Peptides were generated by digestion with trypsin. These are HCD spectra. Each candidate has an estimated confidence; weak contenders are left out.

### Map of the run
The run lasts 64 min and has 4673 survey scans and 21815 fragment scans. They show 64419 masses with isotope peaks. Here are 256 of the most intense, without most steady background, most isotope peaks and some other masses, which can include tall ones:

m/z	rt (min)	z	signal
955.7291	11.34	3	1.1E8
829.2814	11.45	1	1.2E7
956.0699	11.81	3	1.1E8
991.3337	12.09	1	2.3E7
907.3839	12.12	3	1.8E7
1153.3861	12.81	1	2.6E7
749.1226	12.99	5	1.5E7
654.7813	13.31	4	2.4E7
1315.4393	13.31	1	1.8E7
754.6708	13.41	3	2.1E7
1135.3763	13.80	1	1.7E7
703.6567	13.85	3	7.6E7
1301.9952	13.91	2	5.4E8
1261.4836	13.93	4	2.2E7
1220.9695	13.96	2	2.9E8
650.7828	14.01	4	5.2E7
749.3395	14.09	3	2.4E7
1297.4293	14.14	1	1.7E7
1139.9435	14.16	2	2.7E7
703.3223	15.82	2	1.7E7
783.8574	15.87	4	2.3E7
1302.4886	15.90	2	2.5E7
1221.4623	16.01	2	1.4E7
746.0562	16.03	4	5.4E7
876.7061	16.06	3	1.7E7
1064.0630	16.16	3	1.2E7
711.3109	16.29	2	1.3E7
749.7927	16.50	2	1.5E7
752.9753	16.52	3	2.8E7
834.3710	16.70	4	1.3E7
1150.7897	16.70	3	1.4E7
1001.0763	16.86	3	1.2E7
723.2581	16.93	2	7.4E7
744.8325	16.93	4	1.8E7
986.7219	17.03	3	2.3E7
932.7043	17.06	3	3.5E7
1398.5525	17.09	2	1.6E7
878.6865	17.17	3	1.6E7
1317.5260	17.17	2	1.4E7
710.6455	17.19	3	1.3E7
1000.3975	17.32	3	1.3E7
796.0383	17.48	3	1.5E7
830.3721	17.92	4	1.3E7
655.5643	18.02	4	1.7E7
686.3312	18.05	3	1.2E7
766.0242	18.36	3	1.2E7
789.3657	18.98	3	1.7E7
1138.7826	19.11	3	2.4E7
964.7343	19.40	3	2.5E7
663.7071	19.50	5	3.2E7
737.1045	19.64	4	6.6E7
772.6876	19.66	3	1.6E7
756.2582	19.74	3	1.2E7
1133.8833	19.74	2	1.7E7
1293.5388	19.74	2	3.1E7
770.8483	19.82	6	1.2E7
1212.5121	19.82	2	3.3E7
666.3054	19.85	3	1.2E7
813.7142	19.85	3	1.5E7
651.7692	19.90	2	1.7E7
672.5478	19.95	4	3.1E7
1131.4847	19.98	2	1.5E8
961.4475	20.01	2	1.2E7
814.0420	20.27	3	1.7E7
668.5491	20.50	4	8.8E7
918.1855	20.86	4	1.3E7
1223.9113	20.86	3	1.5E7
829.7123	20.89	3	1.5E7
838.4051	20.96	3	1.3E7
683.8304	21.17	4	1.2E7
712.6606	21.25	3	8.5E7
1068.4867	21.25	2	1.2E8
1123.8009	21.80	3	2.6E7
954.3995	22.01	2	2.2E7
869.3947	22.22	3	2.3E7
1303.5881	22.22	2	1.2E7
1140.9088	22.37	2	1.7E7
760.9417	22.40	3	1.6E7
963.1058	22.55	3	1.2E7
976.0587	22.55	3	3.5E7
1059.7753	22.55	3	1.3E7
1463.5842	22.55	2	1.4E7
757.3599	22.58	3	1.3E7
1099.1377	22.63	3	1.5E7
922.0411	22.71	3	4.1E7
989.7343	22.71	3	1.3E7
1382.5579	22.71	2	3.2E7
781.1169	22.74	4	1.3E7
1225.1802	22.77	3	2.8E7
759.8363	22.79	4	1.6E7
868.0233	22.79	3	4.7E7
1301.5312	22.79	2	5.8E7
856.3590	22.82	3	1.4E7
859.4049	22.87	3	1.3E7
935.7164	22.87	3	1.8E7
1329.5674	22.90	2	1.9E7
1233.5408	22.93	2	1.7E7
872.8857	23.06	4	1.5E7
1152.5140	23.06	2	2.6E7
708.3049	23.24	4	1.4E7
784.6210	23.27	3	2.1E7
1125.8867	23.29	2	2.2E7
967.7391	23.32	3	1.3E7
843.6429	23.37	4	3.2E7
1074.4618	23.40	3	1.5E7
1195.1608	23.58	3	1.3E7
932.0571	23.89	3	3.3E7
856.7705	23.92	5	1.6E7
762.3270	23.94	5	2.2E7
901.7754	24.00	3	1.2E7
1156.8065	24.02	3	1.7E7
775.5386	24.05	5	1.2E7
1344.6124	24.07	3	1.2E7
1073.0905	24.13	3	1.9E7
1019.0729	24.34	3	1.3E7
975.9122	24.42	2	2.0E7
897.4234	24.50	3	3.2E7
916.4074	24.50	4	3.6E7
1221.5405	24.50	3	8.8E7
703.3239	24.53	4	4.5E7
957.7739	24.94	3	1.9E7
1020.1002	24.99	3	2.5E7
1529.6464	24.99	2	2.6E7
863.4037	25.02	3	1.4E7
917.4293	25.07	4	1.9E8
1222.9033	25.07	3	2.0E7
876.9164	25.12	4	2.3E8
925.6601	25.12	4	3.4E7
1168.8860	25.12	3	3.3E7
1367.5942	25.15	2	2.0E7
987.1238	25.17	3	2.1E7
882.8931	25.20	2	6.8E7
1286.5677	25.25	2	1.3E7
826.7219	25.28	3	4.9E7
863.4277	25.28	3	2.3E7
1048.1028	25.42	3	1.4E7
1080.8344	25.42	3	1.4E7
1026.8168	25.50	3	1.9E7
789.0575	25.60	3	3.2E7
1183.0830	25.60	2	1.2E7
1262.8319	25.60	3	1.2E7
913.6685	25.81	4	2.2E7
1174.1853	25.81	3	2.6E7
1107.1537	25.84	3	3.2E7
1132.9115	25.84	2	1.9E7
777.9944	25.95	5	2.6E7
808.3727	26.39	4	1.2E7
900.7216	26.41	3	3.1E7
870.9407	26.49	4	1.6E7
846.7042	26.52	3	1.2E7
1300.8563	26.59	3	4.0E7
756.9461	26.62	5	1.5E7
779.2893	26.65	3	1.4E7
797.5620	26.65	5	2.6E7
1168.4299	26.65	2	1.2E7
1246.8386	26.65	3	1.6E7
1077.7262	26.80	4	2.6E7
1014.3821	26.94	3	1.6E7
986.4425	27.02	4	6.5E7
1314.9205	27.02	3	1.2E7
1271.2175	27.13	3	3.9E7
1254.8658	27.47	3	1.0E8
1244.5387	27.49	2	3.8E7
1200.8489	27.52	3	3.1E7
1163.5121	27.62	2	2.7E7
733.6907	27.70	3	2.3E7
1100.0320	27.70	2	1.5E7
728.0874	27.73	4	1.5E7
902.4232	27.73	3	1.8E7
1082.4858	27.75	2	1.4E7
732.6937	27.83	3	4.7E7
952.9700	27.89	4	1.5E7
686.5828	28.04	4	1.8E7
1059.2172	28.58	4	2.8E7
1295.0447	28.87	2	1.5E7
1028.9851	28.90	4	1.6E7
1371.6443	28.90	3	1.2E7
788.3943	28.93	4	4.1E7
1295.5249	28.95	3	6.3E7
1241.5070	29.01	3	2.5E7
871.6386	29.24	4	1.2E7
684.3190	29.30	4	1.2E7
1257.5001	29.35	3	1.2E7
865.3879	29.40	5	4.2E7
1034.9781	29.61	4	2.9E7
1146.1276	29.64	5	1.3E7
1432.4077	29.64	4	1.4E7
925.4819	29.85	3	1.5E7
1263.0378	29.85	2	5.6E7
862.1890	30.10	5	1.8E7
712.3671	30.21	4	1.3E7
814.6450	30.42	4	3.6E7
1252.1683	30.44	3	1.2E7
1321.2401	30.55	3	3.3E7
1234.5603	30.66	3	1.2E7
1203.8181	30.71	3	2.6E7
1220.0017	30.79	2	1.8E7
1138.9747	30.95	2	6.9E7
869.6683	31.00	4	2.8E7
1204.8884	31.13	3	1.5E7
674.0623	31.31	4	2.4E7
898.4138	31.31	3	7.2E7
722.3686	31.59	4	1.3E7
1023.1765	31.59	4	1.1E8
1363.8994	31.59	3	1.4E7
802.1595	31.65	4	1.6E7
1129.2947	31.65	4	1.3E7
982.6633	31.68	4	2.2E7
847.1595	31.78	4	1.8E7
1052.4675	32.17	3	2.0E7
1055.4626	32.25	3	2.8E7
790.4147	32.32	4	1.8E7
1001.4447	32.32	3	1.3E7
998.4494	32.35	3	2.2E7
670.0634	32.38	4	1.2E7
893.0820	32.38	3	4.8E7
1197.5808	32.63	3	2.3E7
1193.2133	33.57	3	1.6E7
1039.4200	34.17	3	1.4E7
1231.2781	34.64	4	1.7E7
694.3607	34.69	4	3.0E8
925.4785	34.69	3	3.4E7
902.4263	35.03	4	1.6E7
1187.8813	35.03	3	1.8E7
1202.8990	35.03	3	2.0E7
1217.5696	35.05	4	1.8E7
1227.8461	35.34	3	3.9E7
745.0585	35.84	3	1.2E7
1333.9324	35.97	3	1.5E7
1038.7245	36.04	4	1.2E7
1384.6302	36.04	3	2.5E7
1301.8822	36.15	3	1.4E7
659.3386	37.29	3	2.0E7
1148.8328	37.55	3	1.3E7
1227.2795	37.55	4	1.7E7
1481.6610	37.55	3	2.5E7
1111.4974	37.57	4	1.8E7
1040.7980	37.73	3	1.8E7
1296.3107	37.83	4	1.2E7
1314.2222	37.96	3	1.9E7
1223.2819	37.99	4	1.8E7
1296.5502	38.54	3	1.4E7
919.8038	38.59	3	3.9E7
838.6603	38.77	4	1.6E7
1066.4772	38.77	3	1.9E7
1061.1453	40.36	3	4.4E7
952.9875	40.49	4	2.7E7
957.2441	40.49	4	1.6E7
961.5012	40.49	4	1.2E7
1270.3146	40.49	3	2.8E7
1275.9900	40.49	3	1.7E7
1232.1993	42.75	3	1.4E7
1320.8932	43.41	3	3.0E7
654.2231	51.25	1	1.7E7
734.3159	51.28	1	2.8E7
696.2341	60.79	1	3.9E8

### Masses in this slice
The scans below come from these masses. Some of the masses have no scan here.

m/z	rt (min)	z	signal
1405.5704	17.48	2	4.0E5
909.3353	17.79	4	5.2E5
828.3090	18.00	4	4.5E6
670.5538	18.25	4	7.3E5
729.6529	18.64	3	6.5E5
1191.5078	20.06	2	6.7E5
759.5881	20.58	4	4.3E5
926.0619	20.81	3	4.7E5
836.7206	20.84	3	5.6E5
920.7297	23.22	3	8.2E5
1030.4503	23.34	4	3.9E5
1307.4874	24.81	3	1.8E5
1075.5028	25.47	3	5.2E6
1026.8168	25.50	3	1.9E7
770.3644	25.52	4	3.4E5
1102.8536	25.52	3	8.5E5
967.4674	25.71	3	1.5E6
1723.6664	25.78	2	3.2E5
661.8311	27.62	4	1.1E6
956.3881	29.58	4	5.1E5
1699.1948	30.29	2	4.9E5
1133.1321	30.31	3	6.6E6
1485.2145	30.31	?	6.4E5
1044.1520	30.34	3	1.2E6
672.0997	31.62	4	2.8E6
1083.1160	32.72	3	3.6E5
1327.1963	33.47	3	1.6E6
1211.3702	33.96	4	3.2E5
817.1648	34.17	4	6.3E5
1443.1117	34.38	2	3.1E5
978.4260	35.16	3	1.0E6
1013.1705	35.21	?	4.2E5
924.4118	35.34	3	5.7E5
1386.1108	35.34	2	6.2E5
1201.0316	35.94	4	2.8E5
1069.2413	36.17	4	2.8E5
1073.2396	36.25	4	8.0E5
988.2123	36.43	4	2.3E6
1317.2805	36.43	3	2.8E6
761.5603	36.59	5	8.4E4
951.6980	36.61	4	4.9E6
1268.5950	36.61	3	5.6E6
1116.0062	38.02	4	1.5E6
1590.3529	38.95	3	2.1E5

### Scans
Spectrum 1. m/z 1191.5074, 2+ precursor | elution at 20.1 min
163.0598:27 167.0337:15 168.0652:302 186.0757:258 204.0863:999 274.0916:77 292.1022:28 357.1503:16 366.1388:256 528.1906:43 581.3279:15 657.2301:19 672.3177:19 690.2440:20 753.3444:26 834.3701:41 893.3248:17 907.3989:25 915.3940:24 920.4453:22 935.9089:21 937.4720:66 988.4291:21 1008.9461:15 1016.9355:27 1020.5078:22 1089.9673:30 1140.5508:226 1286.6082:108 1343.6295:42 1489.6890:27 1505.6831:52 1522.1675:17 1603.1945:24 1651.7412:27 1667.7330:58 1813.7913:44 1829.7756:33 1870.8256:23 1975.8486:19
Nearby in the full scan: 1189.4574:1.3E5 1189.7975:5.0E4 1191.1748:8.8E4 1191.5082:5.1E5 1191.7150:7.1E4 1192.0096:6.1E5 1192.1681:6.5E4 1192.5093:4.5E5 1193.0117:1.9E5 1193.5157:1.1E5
Call: no confident match

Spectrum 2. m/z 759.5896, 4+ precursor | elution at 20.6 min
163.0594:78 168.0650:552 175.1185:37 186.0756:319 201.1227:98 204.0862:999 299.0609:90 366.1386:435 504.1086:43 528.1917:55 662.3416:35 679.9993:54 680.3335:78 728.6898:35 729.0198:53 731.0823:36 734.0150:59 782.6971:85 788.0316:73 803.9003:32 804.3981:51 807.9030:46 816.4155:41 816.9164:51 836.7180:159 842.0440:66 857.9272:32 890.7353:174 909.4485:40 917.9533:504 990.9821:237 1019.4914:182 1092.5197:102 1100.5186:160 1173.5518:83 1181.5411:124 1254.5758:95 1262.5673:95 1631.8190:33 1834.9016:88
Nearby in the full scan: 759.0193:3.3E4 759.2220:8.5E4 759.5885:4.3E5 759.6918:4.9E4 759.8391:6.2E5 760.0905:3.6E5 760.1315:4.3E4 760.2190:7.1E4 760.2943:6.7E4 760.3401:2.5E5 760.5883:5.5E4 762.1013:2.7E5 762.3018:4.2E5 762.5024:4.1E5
Call: none found

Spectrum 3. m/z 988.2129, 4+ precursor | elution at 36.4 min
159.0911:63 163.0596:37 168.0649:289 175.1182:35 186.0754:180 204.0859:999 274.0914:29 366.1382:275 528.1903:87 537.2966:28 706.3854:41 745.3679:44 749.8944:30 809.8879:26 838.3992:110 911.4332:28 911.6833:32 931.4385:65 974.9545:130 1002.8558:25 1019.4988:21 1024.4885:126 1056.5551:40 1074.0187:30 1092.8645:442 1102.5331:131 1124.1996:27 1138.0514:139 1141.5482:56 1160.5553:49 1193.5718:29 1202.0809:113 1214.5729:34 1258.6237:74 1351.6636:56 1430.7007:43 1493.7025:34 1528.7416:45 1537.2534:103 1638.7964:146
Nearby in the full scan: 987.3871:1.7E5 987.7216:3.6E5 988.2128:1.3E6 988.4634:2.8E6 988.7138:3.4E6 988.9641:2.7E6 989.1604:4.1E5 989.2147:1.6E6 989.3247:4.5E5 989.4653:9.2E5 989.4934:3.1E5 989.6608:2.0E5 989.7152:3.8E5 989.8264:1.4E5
Call: VNGTWLQAGVVSWGEGC[Carbamidomethyl]AQPNRPGIYTR, glycosylated (about 876 Da of glycan, composition uncertain)
Match probability: 0.90
Also possible: nothing close
Annotation: 159.0911: imm W, 168.0649: ox HexNAc-2H2O, 175.1182: y1, 186.0754: ox HexNAc-H2O, 204.0859: ox HexNAc, 366.1382: ox HexHexNAc, 528.1903: ox Hex2HexNAc, 537.2966: y9^2+, 706.3854: y6, 745.3679: y13^2+, 809.8879: y14^2+, 838.3992: y15^2+, 931.4385: y16^2+, 974.9545: y17^2+, 1024.4885: y18^2+, 1056.5551: y9-NH3, 1074.0187: y19^2+, 1092.8645: Y1^3+, 1102.5331: y20^2+, 1138.0514: y21^2+, 1141.5482: Y1+Fuc^3+, 1160.5553: Y2^3+, 1193.5718: y22-NH3^2+, 1202.0809: y22^2+, 1214.5729: Y3^3+, 1258.6237: y23^2+, 1351.6636: y24^2+, 1430.7007: y26^2+, 1537.2534: Y0^2+, 1638.7964: Y1^2+

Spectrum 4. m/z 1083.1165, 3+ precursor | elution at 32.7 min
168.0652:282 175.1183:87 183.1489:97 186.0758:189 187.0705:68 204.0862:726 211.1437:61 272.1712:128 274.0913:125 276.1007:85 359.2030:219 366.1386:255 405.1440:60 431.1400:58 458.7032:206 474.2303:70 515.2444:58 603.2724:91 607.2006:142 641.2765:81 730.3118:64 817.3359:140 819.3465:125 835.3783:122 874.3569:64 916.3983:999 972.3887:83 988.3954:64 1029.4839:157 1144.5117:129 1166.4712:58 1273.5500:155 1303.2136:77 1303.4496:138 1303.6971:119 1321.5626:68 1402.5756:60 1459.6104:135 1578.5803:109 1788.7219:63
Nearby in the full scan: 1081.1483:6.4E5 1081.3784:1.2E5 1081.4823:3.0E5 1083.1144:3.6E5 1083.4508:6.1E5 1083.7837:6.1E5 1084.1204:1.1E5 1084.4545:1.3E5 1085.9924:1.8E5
Call: M[Oxidation]QEDSPLGGGSSGEDDPLGEEDLPSEEDSPR
Match probability: 0.99
Also possible: nothing close
Annotation: 175.1183: y1, 183.1489: int PL-CO, 187.0705: int GE, 211.1437: int PL, 272.1712: y2, 276.1007: b2, 359.2030: y3, 405.1440: b3, 431.1400: int GEED, 458.7032: y8^2+, 474.2303: y4, 515.2444: y9^2+, 603.2724: y5, 607.2006: b5, 641.2765: int PLGEED, 730.3118: y13^2+, 817.3359: b7, 819.3465: y7, 835.3783: y15^2+, 874.3569: b8, 916.3983: y8, 988.3954: b10, 1029.4839: y9, 1144.5117: y10, 1273.5500: y11, 1459.6104: y13, 1578.5803: b16, 1788.7219: b18

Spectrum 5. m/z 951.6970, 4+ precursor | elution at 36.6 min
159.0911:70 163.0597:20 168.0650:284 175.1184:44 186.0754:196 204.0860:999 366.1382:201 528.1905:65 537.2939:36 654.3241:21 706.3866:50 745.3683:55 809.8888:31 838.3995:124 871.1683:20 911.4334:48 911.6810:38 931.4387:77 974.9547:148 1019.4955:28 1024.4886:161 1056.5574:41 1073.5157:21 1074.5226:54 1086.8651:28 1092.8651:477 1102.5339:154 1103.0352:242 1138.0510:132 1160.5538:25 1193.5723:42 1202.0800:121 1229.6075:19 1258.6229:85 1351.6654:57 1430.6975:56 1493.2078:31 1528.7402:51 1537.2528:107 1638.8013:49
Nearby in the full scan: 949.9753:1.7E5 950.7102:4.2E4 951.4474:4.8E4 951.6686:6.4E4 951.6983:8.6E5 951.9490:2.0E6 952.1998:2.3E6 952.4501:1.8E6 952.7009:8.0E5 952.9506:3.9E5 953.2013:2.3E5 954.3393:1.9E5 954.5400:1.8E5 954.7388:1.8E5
Call: VN[Glycan:HexNAc2Hex2]GTWLQAGVVSWGEGC[Carbamidomethyl]AQPNRPGIYTR
Match probability: 0.90
Also possible: nothing close
Annotation: 159.0911: imm W, 168.0650: ox HexNAc-2H2O, 175.1184: y1, 186.0754: ox HexNAc-H2O, 204.0860: ox HexNAc, 366.1382: ox HexHexNAc, 528.1905: ox Hex2HexNAc, 537.2939: y9^2+, 654.3241: b6-NH3, 706.3866: y6, 745.3683: y13^2+, 809.8888: y14^2+, 838.3995: y15^2+, 931.4387: y16^2+, 974.9547: y17^2+, 1024.4886: y18^2+, 1056.5574: y9-NH3, 1092.8651: Y1^3+, 1102.5339: y20^2+, 1103.0352: y20^2+ 13C, 1138.0510: y21^2+, 1160.5538: Y2^3+, 1193.5723: y22-NH3^2+, 1202.0800: y22^2+, 1258.6229: y23^2+, 1351.6654: y24^2+, 1430.6975: y26^2+, 1537.2528: Y0^2+, 1638.8013: Y1^2+

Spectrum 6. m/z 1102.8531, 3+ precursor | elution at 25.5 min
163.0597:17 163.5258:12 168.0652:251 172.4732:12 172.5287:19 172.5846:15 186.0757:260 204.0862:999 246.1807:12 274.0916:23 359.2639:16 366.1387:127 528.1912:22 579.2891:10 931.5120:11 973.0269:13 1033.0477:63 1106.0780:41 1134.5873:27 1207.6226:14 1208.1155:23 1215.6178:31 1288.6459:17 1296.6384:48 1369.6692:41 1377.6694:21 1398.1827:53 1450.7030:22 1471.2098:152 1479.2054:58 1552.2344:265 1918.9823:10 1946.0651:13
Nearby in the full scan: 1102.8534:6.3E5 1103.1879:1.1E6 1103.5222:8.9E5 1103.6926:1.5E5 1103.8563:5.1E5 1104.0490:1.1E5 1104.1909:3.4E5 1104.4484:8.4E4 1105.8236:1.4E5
Call: unknown

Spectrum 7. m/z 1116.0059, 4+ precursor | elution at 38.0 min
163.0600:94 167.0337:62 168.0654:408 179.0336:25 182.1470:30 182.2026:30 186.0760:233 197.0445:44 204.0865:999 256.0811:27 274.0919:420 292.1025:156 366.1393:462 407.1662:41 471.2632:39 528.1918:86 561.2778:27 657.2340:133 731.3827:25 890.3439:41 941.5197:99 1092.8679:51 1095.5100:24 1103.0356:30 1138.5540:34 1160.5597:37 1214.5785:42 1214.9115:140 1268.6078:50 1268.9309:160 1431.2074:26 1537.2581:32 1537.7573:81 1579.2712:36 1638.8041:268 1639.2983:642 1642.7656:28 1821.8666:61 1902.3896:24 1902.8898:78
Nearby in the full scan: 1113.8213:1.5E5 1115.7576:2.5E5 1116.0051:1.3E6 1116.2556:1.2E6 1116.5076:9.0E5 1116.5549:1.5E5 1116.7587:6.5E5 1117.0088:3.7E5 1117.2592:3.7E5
Call: not identified

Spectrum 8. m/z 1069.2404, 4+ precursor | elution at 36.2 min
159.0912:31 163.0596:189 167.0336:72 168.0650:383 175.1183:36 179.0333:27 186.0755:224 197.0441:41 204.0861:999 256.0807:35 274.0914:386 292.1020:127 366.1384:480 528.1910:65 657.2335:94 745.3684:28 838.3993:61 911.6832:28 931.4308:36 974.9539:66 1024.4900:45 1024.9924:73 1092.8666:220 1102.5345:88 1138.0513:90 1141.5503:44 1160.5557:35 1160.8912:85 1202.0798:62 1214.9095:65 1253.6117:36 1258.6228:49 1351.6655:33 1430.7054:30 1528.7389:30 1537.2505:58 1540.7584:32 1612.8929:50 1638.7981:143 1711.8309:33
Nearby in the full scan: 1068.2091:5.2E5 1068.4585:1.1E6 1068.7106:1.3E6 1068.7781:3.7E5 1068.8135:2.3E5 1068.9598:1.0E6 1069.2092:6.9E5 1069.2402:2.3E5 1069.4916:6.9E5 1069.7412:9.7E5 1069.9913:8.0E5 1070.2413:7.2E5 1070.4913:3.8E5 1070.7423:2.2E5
Call: VNGTWLQAGVVSWGEGC[Carbamidomethyl]AQPNRPGIYTR carrying about 1200 Da of N-glycan of unsettled composition
Match probability: 0.90
Also possible: nothing close
Annotation: 159.0912: imm W, 168.0650: ox HexNAc-2H2O, 175.1183: y1, 186.0755: ox HexNAc-H2O, 204.0861: ox HexNAc, 366.1384: ox HexHexNAc, 528.1910: ox Hex2HexNAc, 745.3684: y13^2+, 838.3993: y15^2+, 931.4308: y16^2+, 974.9539: y17^2+, 1024.4900: y18^2+, 1024.9924: y18^2+ 13C, 1092.8666: Y1^3+, 1102.5345: y20^2+, 1138.0513: y21^2+, 1141.5503: Y1+Fuc^3+, 1160.5557: Y2^3+, 1160.8912: Y2^3+ 13C, 1202.0798: y22^2+, 1258.6228: y23^2+, 1351.6655: y24^2+, 1430.7054: y26^2+, 1537.2505: Y0^2+, 1638.7981: Y1^2+, 1711.8309: Y1+Fuc^2+

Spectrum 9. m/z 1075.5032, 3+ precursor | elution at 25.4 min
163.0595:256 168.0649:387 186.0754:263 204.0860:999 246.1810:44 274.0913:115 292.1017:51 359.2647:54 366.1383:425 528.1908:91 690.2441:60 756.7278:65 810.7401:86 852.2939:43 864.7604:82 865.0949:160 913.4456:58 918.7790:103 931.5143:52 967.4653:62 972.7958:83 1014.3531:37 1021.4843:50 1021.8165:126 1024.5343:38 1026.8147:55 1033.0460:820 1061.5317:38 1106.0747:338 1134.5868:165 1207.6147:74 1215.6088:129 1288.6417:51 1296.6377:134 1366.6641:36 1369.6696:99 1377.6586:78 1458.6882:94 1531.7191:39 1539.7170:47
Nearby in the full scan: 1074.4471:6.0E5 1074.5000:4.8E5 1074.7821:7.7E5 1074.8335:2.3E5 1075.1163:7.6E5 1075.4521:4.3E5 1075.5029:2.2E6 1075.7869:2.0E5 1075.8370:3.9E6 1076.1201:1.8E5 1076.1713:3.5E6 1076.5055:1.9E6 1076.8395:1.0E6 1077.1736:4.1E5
Call: no confident match

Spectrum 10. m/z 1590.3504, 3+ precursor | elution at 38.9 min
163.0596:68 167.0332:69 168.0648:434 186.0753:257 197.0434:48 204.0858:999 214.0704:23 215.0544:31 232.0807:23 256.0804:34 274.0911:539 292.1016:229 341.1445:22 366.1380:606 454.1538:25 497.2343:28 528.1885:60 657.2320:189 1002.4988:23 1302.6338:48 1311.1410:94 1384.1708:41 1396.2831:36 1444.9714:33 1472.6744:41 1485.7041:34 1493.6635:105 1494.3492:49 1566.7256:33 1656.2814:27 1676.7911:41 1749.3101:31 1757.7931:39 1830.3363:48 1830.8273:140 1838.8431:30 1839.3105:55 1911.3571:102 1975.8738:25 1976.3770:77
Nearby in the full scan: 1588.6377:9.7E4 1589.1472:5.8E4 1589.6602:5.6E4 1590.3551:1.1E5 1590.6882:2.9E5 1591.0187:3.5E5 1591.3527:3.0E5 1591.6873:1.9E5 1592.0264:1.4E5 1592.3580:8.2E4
Call: no peptide assigned

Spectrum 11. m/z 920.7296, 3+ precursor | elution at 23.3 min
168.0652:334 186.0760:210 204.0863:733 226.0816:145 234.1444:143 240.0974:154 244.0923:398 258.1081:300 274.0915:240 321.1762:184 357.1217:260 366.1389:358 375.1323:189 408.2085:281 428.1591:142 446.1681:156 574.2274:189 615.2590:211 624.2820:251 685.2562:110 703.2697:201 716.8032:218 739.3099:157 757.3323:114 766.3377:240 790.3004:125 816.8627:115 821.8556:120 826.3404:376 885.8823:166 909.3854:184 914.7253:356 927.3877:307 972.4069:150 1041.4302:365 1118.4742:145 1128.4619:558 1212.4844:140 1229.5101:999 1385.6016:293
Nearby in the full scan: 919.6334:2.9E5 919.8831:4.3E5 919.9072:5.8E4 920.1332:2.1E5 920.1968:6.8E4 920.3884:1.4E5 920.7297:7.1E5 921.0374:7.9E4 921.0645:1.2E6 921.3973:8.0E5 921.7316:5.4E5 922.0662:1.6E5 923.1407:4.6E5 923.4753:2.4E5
Call: ENMAQESSIQEQGVTSNTSDSESSSK
Match probability: 0.99
Also possible: nothing close
Annotation: 226.0816: b2-H2O, 234.1444: y2, 240.0974: int QE-H2O, 244.0923: b2, 258.1081: int QE, 321.1762: y3, 357.1217: b3-H2O, 375.1323: b3, 408.2085: y4, 428.1591: b4-H2O, 446.1681: b4, 574.2274: b5, 615.2590: y12^2+, 624.2820: y6, 685.2562: b6-H2O, 703.2697: b6, 739.3099: y7, 757.3323: y15^2+, 790.3004: b7, 821.8556: y16^2+, 826.3404: y8, 885.8823: y17^2+, 909.3854: y9-H2O, 914.7253: parent-H2O^3+, 927.3877: y9, 972.4069: b9-H2O, 1041.4302: y10, 1118.4742: b10, 1128.4619: y11, 1212.4844: y12-NH3, 1229.5101: y12, 1385.6016: y14

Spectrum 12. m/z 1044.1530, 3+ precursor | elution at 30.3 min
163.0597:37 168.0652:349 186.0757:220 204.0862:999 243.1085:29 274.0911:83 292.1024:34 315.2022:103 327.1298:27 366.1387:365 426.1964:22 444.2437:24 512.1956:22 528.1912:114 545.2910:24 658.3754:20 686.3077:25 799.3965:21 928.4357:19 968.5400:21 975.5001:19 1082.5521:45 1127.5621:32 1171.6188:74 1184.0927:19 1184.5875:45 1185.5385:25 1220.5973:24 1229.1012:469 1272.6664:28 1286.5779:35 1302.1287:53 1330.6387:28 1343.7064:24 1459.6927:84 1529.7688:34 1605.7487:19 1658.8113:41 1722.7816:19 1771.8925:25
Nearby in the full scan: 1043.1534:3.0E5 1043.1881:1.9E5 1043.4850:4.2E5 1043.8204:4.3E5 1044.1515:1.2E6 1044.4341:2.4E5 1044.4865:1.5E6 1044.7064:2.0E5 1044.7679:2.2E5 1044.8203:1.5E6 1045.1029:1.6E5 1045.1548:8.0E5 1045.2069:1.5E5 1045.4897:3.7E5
Call: ADGTVNQIEGEATPVNLTEPAK, glycosylated (about 876 Da of glycan, composition uncertain)
Match probability: 0.90
Also possible: nothing close
Annotation: 168.0652: ox HexNAc-2H2O, 186.0757: ox HexNAc-H2O, 204.0862: ox HexNAc, 243.1085: int NQ, 315.2022: y3, 327.1298: b4-H2O, 366.1387: ox HexHexNAc, 426.1964: b5-H2O, 444.2437: y4, 512.1956: ox HexHexNAcFuc, 528.1912: ox Hex2HexNAc, 545.2910: y5, 658.3754: y6, 686.3077: b7, 799.3965: b8, 928.4357: b9, 968.5400: y9, 1127.5621: Y0^2+, 1185.5385: b12, 1229.1012: Y1^2+, 1286.5779: b13, 1302.1287: Y1+Fuc^2+, 1330.6387: Y2^2+

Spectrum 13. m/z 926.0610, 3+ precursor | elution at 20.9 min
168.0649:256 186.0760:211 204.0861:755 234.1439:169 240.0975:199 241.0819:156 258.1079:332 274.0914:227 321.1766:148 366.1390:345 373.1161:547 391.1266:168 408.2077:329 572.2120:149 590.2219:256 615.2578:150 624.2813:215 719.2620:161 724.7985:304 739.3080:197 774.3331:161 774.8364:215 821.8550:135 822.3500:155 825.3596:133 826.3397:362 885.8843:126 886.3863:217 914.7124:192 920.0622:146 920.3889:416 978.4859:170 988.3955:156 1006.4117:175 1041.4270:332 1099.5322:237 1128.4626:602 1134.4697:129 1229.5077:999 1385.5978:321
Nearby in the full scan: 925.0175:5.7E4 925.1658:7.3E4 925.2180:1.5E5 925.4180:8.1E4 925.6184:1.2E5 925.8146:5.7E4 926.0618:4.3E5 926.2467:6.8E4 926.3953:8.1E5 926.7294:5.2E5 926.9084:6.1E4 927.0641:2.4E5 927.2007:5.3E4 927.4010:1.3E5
Against scan 11, the neutral mass is about 15.99 Da heavier. Shared peaks include scan 11's y8, y10, y11, y12, y12^2+, y14, y16^2+ and y17^2+. Moved by the same mass: scan 11's b3 to 391.1266, b5 to 590.2219, b6 to 719.2620, b10 to 1134.4697.
Call: ENM[Oxidation]AQESSIQEQGVTSNTSDSESSSK
Match probability: 0.99
Also possible: nothing close
Annotation: 234.1439: y2, 240.0975: int QE-H2O, 258.1079: int QE, 321.1766: y3, 373.1161: b3-H2O, 391.1266: b3, 408.2077: y4, 572.2120: b5-H2O, 590.2219: b5, 615.2578: y12^2+, 624.2813: y6, 719.2620: b6, 739.3080: y7, 821.8550: y16^2+, 822.3500: y16^2+ 13C, 826.3397: y8, 885.8843: y17^2+, 886.3863: y17^2+ 13C, 920.0622: parent-H2O^3+, 920.3889: parent-NH3^3+, 988.3955: b9-H2O, 1006.4117: b9, 1041.4270: y10, 1128.4626: y11, 1134.4697: b10, 1229.5077: y12, 1385.5978: y14

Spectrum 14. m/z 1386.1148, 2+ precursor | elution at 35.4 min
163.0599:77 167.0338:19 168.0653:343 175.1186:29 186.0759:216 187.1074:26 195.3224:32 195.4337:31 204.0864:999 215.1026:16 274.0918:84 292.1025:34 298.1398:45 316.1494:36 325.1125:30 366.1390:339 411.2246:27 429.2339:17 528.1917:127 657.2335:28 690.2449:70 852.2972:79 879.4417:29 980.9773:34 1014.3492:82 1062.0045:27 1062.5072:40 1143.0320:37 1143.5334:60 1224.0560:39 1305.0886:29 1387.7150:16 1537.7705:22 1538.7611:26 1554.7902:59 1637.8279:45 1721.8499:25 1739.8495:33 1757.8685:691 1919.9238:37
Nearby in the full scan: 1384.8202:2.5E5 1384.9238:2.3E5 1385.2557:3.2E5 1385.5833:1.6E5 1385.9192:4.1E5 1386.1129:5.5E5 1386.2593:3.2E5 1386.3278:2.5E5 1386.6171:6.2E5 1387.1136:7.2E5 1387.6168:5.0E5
Call: DVTIFSVGVYNANR, glycosylated (about 1216 Da of glycan, composition uncertain)
Match probability: 0.90
Also possible: nothing close
Annotation: 168.0653: ox HexNAc-2H2O, 175.1186: y1, 186.0759: ox HexNAc-H2O, 187.1074: a2, 204.0864: ox HexNAc, 215.1026: b2, 298.1398: b3-H2O, 316.1494: b3, 366.1390: ox HexHexNAc, 411.2246: b4-H2O, 429.2339: b4, 528.1917: ox Hex2HexNAc, 879.4417: Y1^2+, 980.9773: Y2^2+, 1062.0045: Y3^2+, 1062.5072: Y3^2+ 13C, 1143.0320: Y4^2+, 1143.5334: Y4^2+ 13C, 1224.0560: Y5^2+, 1554.7902: Y0, 1757.8685: Y1

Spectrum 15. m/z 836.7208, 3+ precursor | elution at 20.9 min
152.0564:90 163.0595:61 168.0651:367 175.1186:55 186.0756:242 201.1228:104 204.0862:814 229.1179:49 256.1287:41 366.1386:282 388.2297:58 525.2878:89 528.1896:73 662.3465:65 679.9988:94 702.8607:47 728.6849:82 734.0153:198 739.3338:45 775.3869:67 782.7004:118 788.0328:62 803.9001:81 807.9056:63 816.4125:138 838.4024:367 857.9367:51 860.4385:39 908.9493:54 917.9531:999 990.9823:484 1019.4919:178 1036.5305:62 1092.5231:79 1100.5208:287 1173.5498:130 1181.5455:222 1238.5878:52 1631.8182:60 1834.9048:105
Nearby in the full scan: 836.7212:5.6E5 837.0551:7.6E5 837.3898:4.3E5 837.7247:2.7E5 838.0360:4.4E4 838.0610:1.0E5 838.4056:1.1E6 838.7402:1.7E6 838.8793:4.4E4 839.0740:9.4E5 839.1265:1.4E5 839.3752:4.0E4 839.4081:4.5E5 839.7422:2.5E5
Call: DLGPTLAN[Glycan:HexNAc2Hex2Fuc1]STHHNVR
Match probability: 0.90
Also possible: nothing close
Annotation: 168.0651: ox HexNAc-2H2O, 175.1186: y1, 186.0756: ox HexNAc-H2O, 201.1228: a2, 204.0862: ox HexNAc, 229.1179: b2, 256.1287: int GPT, 366.1386: ox HexHexNAc, 388.2297: y3, 525.2878: y4, 528.1896: ox Hex2HexNAc, 662.3465: y5, 679.9988: Y2^3+, 728.6849: Y2+Fuc^3+, 734.0153: Y3^3+, 788.0328: Y4^3+, 816.4125: Y0^2+, 917.9531: Y1^2+, 990.9823: Y1+Fuc^2+, 1019.4919: Y2^2+, 1092.5231: Y2+Fuc^2+, 1100.5208: Y3^2+, 1181.5455: Y4^2+, 1631.8182: Y0, 1834.9048: Y1

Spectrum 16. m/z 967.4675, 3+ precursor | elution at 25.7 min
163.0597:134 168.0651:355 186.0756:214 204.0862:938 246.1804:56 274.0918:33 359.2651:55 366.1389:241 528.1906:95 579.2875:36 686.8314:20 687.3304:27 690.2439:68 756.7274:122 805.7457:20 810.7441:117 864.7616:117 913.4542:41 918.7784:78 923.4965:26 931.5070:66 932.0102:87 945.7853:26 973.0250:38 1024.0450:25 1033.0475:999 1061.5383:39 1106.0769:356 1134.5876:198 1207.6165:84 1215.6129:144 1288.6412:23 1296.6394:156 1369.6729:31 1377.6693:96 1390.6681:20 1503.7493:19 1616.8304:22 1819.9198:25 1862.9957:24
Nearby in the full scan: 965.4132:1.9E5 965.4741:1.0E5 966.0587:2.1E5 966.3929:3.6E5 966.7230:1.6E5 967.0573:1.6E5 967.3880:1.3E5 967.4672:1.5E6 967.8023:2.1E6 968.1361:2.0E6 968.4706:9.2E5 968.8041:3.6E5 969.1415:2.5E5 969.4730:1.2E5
Call: YTGTRPSNLANNTILVK plus an N-glycan near 1038 Da; its composition is open
Match probability: 0.90
Also possible: nothing close
Annotation: 168.0651: ox HexNAc-2H2O, 186.0756: ox HexNAc-H2O, 204.0862: ox HexNAc, 246.1804: y2, 359.2651: y3, 366.1389: ox HexHexNAc, 528.1906: ox Hex2HexNAc, 579.2875: b5, 686.8314: b13-H2O^2+, 687.3304: b13-NH3^2+, 756.7274: Y2^3+, 810.7441: Y3^3+, 864.7616: Y4^3+, 918.7784: Y5^3+, 931.5070: Y0^2+, 932.0102: Y0^2+ 13C, 1033.0475: Y1^2+, 1061.5383: b10, 1106.0769: Y1+Fuc^2+, 1134.5876: Y2^2+, 1207.6165: Y2+Fuc^2+, 1215.6129: Y3^2+, 1296.6394: Y4^2+, 1377.6693: Y5^2+, 1390.6681: b13, 1503.7493: b14, 1616.8304: b15

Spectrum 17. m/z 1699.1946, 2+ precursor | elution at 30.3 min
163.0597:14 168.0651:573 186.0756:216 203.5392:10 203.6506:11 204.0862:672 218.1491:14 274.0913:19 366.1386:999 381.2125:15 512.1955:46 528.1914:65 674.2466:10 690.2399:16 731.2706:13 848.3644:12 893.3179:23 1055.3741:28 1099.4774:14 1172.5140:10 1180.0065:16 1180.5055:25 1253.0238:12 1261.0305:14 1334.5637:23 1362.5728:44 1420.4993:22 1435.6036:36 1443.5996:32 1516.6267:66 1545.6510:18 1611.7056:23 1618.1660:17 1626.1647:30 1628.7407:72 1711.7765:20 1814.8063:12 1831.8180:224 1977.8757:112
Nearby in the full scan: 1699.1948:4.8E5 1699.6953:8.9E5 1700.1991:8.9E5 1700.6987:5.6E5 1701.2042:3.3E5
Call: VDLEDFEN[Glycan:HexNAc4Hex5Fuc1]NTAYAK
Match probability: 0.90
Also possible: nothing close
Annotation: 168.0651: ox HexNAc-2H2O, 186.0756: ox HexNAc-H2O, 204.0862: ox HexNAc, 218.1491: y2, 366.1386: ox HexHexNAc, 381.2125: y3, 512.1955: ox HexHexNAcFuc, 528.1914: ox Hex2HexNAc, 848.3644: b7, 1172.5140: y10, 1180.0065: Y4^2+, 1180.5055: Y4^2+ 13C, 1261.0305: Y5^2+, 1628.7407: Y0, 1831.8180: Y1, 1977.8757: Y1+Fuc

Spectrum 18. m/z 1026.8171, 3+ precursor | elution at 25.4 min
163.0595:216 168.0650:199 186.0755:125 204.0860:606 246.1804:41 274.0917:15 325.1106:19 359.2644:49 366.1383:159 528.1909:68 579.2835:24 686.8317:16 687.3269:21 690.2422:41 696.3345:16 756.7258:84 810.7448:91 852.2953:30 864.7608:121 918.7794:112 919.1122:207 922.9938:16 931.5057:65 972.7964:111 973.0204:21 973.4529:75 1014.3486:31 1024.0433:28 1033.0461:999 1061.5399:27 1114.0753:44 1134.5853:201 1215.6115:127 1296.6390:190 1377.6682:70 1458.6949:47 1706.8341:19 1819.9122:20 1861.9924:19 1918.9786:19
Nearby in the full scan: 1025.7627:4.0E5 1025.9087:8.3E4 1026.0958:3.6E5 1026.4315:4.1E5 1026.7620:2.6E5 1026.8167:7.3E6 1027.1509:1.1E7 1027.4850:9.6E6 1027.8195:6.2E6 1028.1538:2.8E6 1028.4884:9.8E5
Call: YTGTRPSNLAN[Glycan:HexNAc2Hex5]NTILVK
Match probability: 0.90
Also possible: nothing close
Annotation: 168.0650: ox HexNAc-2H2O, 186.0755: ox HexNAc-H2O, 204.0860: ox HexNAc, 246.1804: y2, 359.2644: y3, 366.1383: ox HexHexNAc, 528.1909: ox Hex2HexNAc, 579.2835: b5, 686.8317: b13-H2O^2+, 687.3269: b13-NH3^2+, 756.7258: Y2^3+, 810.7448: Y3^3+, 864.7608: Y4^3+, 918.7794: Y5^3+, 919.1122: Y5^3+ 13C, 931.5057: Y0^2+, 1033.0461: Y1^2+, 1061.5399: b10, 1134.5853: Y2^2+, 1215.6115: Y3^2+, 1296.6390: Y4^2+, 1377.6682: Y5^2+, 1861.9924: Y0

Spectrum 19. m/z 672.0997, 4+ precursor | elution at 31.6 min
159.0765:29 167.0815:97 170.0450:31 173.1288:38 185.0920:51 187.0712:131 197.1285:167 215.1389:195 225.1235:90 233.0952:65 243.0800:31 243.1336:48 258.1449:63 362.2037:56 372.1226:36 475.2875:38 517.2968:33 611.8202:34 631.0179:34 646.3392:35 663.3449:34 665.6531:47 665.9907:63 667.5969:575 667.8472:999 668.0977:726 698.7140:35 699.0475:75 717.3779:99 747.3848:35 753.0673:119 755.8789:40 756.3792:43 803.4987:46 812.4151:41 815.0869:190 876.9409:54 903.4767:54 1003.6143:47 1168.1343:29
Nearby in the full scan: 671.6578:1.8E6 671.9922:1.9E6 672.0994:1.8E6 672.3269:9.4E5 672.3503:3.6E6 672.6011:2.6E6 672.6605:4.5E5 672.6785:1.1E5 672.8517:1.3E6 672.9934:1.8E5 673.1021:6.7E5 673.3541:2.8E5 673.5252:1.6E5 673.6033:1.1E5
Call: ELGEYGFHEYTEVKTVTVKISQK
Match probability: 0.90
Also possible: nothing close
Annotation: 159.0765: int GE-CO, 187.0712: int GE, 215.1389: a2, 225.1235: b2-H2O, 243.1336: b2, 258.1449: y2-NH3, 362.2037: y3, 475.2875: y4, 667.5969: parent-H2O^4+, 667.8472: parent-NH3^4+, 668.0977: parent-NH3^4+ 13C, 698.7140: y18^3+, 699.0475: y18^3+ 13C, 753.0673: y19^3+, 803.4987: y7, 815.0869: y21^3+, 1003.6143: y9
Another precursor seems to contribute: EMEINDHQLSVAELEQK/3 at m/z 671.66, with 517.2968: y4, 646.3392: y5, 717.3779: y6, 903.4767: y8

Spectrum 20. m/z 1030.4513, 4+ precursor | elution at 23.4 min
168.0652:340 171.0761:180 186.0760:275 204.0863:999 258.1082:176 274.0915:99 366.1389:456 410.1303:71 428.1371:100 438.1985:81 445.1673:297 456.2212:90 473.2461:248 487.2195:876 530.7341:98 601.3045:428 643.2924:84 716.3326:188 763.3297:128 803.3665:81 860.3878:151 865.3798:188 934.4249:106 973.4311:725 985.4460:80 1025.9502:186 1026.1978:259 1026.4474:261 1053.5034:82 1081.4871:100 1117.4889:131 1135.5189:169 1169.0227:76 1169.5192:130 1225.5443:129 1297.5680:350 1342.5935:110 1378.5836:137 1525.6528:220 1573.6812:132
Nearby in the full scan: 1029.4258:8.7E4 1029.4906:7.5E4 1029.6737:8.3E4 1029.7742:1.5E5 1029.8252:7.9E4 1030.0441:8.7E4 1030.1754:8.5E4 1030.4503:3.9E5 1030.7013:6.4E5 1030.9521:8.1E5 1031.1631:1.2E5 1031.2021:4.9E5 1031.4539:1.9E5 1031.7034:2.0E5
Call: unassigned

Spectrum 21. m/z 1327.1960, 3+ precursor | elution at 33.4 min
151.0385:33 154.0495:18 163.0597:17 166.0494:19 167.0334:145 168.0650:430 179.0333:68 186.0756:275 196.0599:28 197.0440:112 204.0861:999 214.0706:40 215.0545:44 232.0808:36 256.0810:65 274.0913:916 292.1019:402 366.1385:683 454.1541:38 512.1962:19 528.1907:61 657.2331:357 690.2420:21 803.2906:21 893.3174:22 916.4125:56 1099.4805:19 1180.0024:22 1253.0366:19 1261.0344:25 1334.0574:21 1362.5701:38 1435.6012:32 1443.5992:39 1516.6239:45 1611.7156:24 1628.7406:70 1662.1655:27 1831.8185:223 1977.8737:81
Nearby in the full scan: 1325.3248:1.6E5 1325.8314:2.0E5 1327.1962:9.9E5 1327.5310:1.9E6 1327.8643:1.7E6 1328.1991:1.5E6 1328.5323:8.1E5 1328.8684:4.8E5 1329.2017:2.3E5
Call: unassigned

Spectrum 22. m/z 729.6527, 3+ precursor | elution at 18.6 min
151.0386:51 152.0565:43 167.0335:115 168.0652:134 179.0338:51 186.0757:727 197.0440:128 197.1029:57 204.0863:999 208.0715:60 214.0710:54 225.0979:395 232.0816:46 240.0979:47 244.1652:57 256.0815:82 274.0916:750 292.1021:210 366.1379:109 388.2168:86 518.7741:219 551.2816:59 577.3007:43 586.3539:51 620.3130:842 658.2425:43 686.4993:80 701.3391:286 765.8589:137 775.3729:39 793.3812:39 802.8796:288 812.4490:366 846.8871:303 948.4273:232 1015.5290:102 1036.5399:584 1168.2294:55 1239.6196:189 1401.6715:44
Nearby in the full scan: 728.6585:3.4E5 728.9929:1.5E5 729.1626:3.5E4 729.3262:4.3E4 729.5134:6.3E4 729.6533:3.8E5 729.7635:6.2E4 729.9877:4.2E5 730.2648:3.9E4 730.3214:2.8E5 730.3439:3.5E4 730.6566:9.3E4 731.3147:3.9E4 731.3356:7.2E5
Call: no confident match

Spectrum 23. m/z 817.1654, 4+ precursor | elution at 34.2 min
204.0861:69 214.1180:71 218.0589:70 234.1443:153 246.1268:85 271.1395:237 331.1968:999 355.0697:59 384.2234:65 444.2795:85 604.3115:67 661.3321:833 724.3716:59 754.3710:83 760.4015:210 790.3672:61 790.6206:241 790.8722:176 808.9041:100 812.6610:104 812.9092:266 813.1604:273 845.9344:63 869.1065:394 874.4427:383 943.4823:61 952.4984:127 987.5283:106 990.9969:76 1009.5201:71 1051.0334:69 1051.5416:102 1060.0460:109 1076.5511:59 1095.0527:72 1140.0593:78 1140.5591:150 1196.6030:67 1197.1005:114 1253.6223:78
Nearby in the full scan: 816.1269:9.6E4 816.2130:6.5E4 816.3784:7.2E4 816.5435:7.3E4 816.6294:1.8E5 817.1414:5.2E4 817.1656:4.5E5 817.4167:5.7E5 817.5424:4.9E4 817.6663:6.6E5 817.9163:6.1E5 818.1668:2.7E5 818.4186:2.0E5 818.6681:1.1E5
Call: AAQLGFKTVC[Carbamidomethyl]IEKNETLGGTC[Carbamidomethyl]LNVGC[Carbamidomethyl]IPSK
Match probability: 0.90
Also possible: nothing close
Annotation: 214.1180: int NV, 218.0589: int GC[Carbamidomethyl], 234.1443: y2, 271.1395: b3, 331.1968: y3, 384.2234: b4, 444.2795: y4, 604.3115: y5, 661.3321: y6, 760.4015: y7, 812.6610: parent-H2O^4+, 812.9092: parent-NH3^4+, 813.1604: parent-NH3^4+ 13C, 869.1065: b24^3+, 874.4427: y8, 952.4984: b17^2+, 987.5283: y9, 1009.5201: b19^2+, 1051.0334: b20-H2O^2+, 1051.5416: b20-H2O^2+ 13C, 1060.0460: b20^2+, 1076.5511: b10, 1140.0593: b21^2+, 1140.5591: b21^2+ 13C, 1196.6030: b22^2+, 1197.1005: b22^2+ 13C, 1253.6223: b23^2+

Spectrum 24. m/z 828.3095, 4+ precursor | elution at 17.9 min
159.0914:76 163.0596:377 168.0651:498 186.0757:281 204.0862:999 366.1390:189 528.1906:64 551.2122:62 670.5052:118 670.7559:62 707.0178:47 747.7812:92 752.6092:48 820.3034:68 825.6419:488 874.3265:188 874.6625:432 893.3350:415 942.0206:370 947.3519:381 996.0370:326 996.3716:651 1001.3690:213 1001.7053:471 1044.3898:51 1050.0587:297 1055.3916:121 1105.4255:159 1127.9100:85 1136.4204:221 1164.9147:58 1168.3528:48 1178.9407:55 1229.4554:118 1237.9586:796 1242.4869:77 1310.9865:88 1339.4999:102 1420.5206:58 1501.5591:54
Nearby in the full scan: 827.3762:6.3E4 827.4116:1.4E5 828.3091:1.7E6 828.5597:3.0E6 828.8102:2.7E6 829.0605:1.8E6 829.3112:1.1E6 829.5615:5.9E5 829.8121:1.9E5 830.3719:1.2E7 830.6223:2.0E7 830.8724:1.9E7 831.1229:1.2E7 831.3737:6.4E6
Call: no peptide assigned

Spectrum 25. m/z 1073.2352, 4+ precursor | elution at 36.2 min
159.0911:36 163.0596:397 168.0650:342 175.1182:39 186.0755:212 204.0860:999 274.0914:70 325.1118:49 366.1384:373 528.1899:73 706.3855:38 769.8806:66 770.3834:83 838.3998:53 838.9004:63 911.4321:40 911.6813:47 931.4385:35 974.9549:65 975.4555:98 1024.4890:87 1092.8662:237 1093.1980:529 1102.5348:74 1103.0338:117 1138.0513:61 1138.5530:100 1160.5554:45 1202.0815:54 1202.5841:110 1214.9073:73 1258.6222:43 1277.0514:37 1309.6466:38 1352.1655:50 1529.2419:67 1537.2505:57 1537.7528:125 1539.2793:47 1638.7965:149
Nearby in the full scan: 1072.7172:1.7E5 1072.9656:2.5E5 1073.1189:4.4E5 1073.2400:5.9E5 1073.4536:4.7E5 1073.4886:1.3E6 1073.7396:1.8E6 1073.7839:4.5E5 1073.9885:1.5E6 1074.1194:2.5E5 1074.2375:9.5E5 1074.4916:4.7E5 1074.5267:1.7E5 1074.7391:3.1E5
Call: VNGTWLQAGVVSWGEGC[Carbamidomethyl]AQPNRPGIYTR plus an N-glycan near 1216 Da; its composition is open
Match probability: 0.90
Also possible: nothing close
Annotation: 159.0911: imm W, 168.0650: ox HexNAc-2H2O, 175.1182: y1, 186.0755: ox HexNAc-H2O, 204.0860: ox HexNAc, 366.1384: ox HexHexNAc, 528.1899: ox Hex2HexNAc, 706.3855: y6, 838.3998: y15^2+, 838.9004: y15^2+ 13C, 931.4385: y16^2+, 974.9549: y17^2+, 975.4555: y17^2+ 13C, 1024.4890: y18^2+, 1092.8662: Y1^3+, 1093.1980: Y1^3+ 13C, 1102.5348: y20^2+, 1103.0338: y20^2+ 13C, 1138.0513: y21^2+, 1138.5530: y21^2+ 13C, 1160.5554: Y2^3+, 1202.0815: y22^2+, 1202.5841: y22^2+ 13C, 1258.6222: y23^2+, 1537.2505: Y0^2+, 1537.7528: Y0^2+ 13C, 1638.7965: Y1^2+

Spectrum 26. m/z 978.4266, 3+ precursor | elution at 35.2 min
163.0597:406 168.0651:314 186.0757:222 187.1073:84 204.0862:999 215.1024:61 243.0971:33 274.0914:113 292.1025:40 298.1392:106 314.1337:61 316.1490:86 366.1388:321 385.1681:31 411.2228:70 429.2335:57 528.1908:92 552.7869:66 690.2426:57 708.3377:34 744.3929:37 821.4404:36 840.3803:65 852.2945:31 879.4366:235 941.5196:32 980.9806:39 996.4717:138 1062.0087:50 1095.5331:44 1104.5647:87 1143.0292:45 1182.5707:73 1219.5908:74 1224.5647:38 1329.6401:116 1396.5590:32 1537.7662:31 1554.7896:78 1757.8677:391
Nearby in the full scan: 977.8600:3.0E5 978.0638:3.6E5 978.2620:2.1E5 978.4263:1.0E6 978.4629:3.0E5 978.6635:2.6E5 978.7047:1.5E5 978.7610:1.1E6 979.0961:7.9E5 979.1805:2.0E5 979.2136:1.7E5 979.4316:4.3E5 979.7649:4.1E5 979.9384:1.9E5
Call: DVTIFSVGVYNANR, glycosylated (about 1378 Da of glycan, composition uncertain)
Match probability: 0.90
Also possible: nothing close
Annotation: 168.0651: ox HexNAc-2H2O, 186.0757: ox HexNAc-H2O, 187.1073: a2, 204.0862: ox HexNAc, 215.1024: b2, 298.1392: b3-H2O, 316.1490: b3, 366.1388: ox HexHexNAc, 411.2228: b4-H2O, 429.2335: b4, 528.1908: ox Hex2HexNAc, 708.3377: Y3^3+, 744.3929: b7-H2O, 879.4366: Y1^2+, 980.9806: Y2^2+, 1062.0087: Y3^2+, 1143.0292: Y4^2+, 1554.7896: Y0, 1757.8677: Y1

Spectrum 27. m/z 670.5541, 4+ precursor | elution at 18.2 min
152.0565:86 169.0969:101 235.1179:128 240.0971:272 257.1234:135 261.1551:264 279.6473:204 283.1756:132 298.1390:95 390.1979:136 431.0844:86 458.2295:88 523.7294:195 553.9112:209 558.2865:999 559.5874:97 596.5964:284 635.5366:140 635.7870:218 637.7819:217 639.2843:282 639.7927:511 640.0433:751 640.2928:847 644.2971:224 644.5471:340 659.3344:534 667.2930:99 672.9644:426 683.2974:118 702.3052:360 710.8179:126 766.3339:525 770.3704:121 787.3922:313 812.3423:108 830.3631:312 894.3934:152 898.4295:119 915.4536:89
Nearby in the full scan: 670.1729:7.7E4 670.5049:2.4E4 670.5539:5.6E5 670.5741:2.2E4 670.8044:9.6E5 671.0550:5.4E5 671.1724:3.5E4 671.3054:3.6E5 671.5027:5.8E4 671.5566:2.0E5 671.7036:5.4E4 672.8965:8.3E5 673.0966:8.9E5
Call: EAGIAAESLGEM[Oxidation]AESSGVSEEAAENPK
Match probability: 0.60
Also possible: nothing close
Annotation: 240.0971: b3-H2O, 279.6473: y5^2+, 558.2865: y5, 644.2971: y13-NH3^2+

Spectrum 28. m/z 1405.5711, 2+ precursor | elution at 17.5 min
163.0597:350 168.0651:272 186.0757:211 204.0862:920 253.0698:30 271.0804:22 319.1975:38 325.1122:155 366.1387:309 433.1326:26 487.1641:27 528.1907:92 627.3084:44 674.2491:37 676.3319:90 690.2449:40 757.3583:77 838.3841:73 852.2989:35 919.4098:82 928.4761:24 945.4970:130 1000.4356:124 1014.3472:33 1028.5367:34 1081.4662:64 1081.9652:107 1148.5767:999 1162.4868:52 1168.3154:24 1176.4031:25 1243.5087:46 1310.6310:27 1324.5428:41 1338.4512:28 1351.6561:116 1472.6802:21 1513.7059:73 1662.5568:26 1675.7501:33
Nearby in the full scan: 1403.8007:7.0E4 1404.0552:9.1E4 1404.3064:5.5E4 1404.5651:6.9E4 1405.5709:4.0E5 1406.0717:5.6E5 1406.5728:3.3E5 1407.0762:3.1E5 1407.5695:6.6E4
Call: unassigned

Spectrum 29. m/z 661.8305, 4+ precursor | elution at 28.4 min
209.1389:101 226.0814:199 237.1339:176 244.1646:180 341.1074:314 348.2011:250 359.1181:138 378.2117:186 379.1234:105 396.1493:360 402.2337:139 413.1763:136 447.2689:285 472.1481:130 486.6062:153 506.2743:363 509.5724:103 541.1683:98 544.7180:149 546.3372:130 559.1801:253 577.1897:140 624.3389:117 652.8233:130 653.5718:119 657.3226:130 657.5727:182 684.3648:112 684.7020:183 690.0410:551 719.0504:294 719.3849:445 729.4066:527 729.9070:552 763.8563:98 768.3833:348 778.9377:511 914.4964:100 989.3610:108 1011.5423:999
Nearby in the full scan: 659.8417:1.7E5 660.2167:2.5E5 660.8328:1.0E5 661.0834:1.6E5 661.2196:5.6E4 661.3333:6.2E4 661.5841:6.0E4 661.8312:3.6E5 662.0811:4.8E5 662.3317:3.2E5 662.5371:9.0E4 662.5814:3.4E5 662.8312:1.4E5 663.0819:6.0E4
Call: ENDMSPSNNVVPIHVPPTTENKPK
Match probability: 0.90
Also possible: nothing close
Annotation: 209.1389: int HV-CO, 226.0814: b2-H2O, 237.1339: int HV, 244.1646: y2, 341.1074: b3-H2O, 348.2011: int PIH, 359.1181: b3, 413.1763: int PSNN, 447.2689: int VPIH, 472.1481: b4-H2O, 486.6062: y13^3+, 506.2743: y9^2+, 559.1801: b5-H2O, 577.1897: b5, 624.3389: y11^2+, 657.3226: parent-H2O^4+, 657.5727: parent-NH3^4+, 690.0410: y19^3+, 719.0504: y20^3+, 719.3849: y20^3+ 13C, 729.4066: y13^2+, 729.9070: y13^2+ 13C, 778.9377: y14^2+, 914.4964: y8, 989.3610: b9, 1011.5423: y9

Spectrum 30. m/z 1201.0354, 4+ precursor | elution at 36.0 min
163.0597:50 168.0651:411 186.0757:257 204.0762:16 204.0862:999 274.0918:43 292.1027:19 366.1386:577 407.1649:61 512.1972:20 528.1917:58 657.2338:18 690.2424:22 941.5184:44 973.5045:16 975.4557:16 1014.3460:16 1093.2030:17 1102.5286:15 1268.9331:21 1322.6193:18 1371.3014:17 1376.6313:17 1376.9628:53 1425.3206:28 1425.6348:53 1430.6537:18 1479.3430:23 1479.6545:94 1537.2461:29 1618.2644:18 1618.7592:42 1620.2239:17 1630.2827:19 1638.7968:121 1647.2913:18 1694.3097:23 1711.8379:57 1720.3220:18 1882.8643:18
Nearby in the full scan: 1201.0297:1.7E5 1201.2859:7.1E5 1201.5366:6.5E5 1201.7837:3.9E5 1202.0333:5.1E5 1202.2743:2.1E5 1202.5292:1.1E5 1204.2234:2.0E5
Call: no confident match

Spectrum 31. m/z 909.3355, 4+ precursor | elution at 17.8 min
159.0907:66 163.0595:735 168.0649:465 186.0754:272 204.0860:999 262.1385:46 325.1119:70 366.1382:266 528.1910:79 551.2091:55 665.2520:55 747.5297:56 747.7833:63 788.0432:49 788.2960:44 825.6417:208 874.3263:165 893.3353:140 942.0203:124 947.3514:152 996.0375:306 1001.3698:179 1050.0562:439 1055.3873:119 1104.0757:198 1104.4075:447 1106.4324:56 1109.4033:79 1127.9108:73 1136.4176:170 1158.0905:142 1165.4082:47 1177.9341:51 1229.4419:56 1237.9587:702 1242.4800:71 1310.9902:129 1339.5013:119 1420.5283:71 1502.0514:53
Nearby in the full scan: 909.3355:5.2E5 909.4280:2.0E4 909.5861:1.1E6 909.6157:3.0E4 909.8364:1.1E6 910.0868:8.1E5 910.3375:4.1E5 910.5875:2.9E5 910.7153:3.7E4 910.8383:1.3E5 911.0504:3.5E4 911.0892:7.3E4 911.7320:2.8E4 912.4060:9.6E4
Call: WGQN[Glycan:HexNAc2Hex5Fuc1]C[Carbamidomethyl]SC[Carbamidomethyl]HHGGYYNC[Carbamidomethyl]EDK
Match probability: 0.90
Also possible: nothing close
Annotation: 159.0907: imm W, 168.0649: ox HexNAc-2H2O, 186.0754: ox HexNAc-H2O, 204.0860: ox HexNAc, 262.1385: y2, 366.1382: ox HexHexNAc, 528.1910: ox Hex2HexNAc, 551.2091: y4, 665.2520: y5, 825.6417: Y1^3+, 874.3263: Y1+Fuc^3+, 893.3353: Y2^3+, 942.0203: Y2+Fuc^3+, 947.3514: Y3^3+, 1001.3698: Y4^3+, 1055.3873: Y5^3+, 1136.4176: Y0^2+, 1237.9587: Y1^2+, 1242.4800: y10, 1310.9902: Y1+Fuc^2+, 1339.5013: Y2^2+, 1420.5283: Y3^2+

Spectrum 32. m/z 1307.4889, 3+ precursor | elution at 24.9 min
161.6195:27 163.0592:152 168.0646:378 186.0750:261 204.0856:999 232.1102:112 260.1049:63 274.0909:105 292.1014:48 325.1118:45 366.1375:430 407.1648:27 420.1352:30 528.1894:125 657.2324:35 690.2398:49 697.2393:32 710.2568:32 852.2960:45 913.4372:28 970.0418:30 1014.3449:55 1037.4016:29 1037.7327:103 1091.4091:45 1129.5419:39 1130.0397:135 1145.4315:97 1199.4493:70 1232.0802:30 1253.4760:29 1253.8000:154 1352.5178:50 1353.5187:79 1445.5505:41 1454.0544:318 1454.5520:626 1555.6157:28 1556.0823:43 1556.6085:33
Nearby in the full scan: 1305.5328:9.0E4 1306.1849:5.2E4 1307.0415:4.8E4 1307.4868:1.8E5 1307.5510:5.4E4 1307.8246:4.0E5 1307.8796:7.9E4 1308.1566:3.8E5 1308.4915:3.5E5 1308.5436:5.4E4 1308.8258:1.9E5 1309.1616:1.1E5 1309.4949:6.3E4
Call: unidentified

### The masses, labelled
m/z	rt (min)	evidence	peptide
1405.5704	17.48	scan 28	not assigned
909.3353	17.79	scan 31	WGQN[Glycan:HexNAc2Hex5Fuc1]C[Carbamidomethyl]SC[Carbamidomethyl]HHGGYYNC[Carbamidomethyl]EDK
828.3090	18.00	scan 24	not assigned
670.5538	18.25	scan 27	EAGIAAESLGEM[Oxidation]AESSGVSEEAAENPK (uncertain)
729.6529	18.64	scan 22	not assigned
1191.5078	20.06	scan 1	not assigned
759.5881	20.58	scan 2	not assigned
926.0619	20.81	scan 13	ENM[Oxidation]AQESSIQEQGVTSNTSDSESSSK
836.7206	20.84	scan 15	DLGPTLAN[Glycan:HexNAc2Hex2Fuc1]STHHNVR
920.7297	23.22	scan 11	ENMAQESSIQEQGVTSNTSDSESSSK
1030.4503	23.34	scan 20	not assigned
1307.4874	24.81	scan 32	not assigned
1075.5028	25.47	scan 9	not assigned
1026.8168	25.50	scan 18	YTGTRPSNLAN[Glycan:HexNAc2Hex5]NTILVK
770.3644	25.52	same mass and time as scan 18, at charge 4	YTGTRPSNLAN[Glycan:HexNAc2Hex5]NTILVK
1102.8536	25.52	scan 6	not assigned
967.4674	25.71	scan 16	YTGTRPSNLANNTILVK with an N-glycan of about 1038 Da, composition not settled
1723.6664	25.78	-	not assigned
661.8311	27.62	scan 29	ENDMSPSNNVVPIHVPPTTENKPK
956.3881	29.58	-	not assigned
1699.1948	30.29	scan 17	VDLEDFEN[Glycan:HexNAc4Hex5Fuc1]NTAYAK
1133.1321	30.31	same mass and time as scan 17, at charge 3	VDLEDFEN[Glycan:HexNAc4Hex5Fuc1]NTAYAK
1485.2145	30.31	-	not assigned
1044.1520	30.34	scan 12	ADGTVNQIEGEATPVNLTEPAK with an N-glycan of about 876 Da, composition not settled
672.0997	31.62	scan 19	ELGEYGFHEYTEVKTVTVKISQK
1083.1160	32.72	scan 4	M[Oxidation]QEDSPLGGGSSGEDDPLGEEDLPSEEDSPR
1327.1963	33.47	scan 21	not assigned
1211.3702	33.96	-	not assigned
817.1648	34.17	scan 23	AAQLGFKTVC[Carbamidomethyl]IEKNETLGGTC[Carbamidomethyl]LNVGC[Carbamidomethyl]IPSK
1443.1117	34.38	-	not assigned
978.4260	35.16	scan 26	DVTIFSVGVYNANR, glycosylated (about 1378 Da of glycan, composition uncertain)
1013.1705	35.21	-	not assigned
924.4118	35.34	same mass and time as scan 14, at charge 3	DVTIFSVGVYNANR, glycosylated (about 1216 Da of glycan, composition uncertain)
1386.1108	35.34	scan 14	DVTIFSVGVYNANR plus an N-glycan near 1216 Da; its composition is open
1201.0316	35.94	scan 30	not assigned
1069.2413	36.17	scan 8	VNGTWLQAGVVSWGEGC[Carbamidomethyl]AQPNRPGIYTR with an N-glycan of about 1200 Da, composition not settled
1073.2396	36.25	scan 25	VNGTWLQAGVVSWGEGC[Carbamidomethyl]AQPNRPGIYTR, glycosylated (about 1216 Da of glycan, composition uncertain)
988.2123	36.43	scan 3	VNGTWLQAGVVSWGEGC[Carbamidomethyl]AQPNRPGIYTR with an N-glycan of about 876 Da, composition not settled
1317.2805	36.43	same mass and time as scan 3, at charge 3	VNGTWLQAGVVSWGEGC[Carbamidomethyl]AQPNRPGIYTR, glycosylated (about 876 Da of glycan, composition uncertain)
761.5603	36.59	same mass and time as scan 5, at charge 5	VN[Glycan:HexNAc2Hex2]GTWLQAGVVSWGEGC[Carbamidomethyl]AQPNRPGIYTR
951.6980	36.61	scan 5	VN[Glycan:HexNAc2Hex2]GTWLQAGVVSWGEGC[Carbamidomethyl]AQPNRPGIYTR
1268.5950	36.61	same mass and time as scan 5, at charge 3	VN[Glycan:HexNAc2Hex2]GTWLQAGVVSWGEGC[Carbamidomethyl]AQPNRPGIYTR
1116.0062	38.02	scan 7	not assigned
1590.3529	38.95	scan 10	not assigned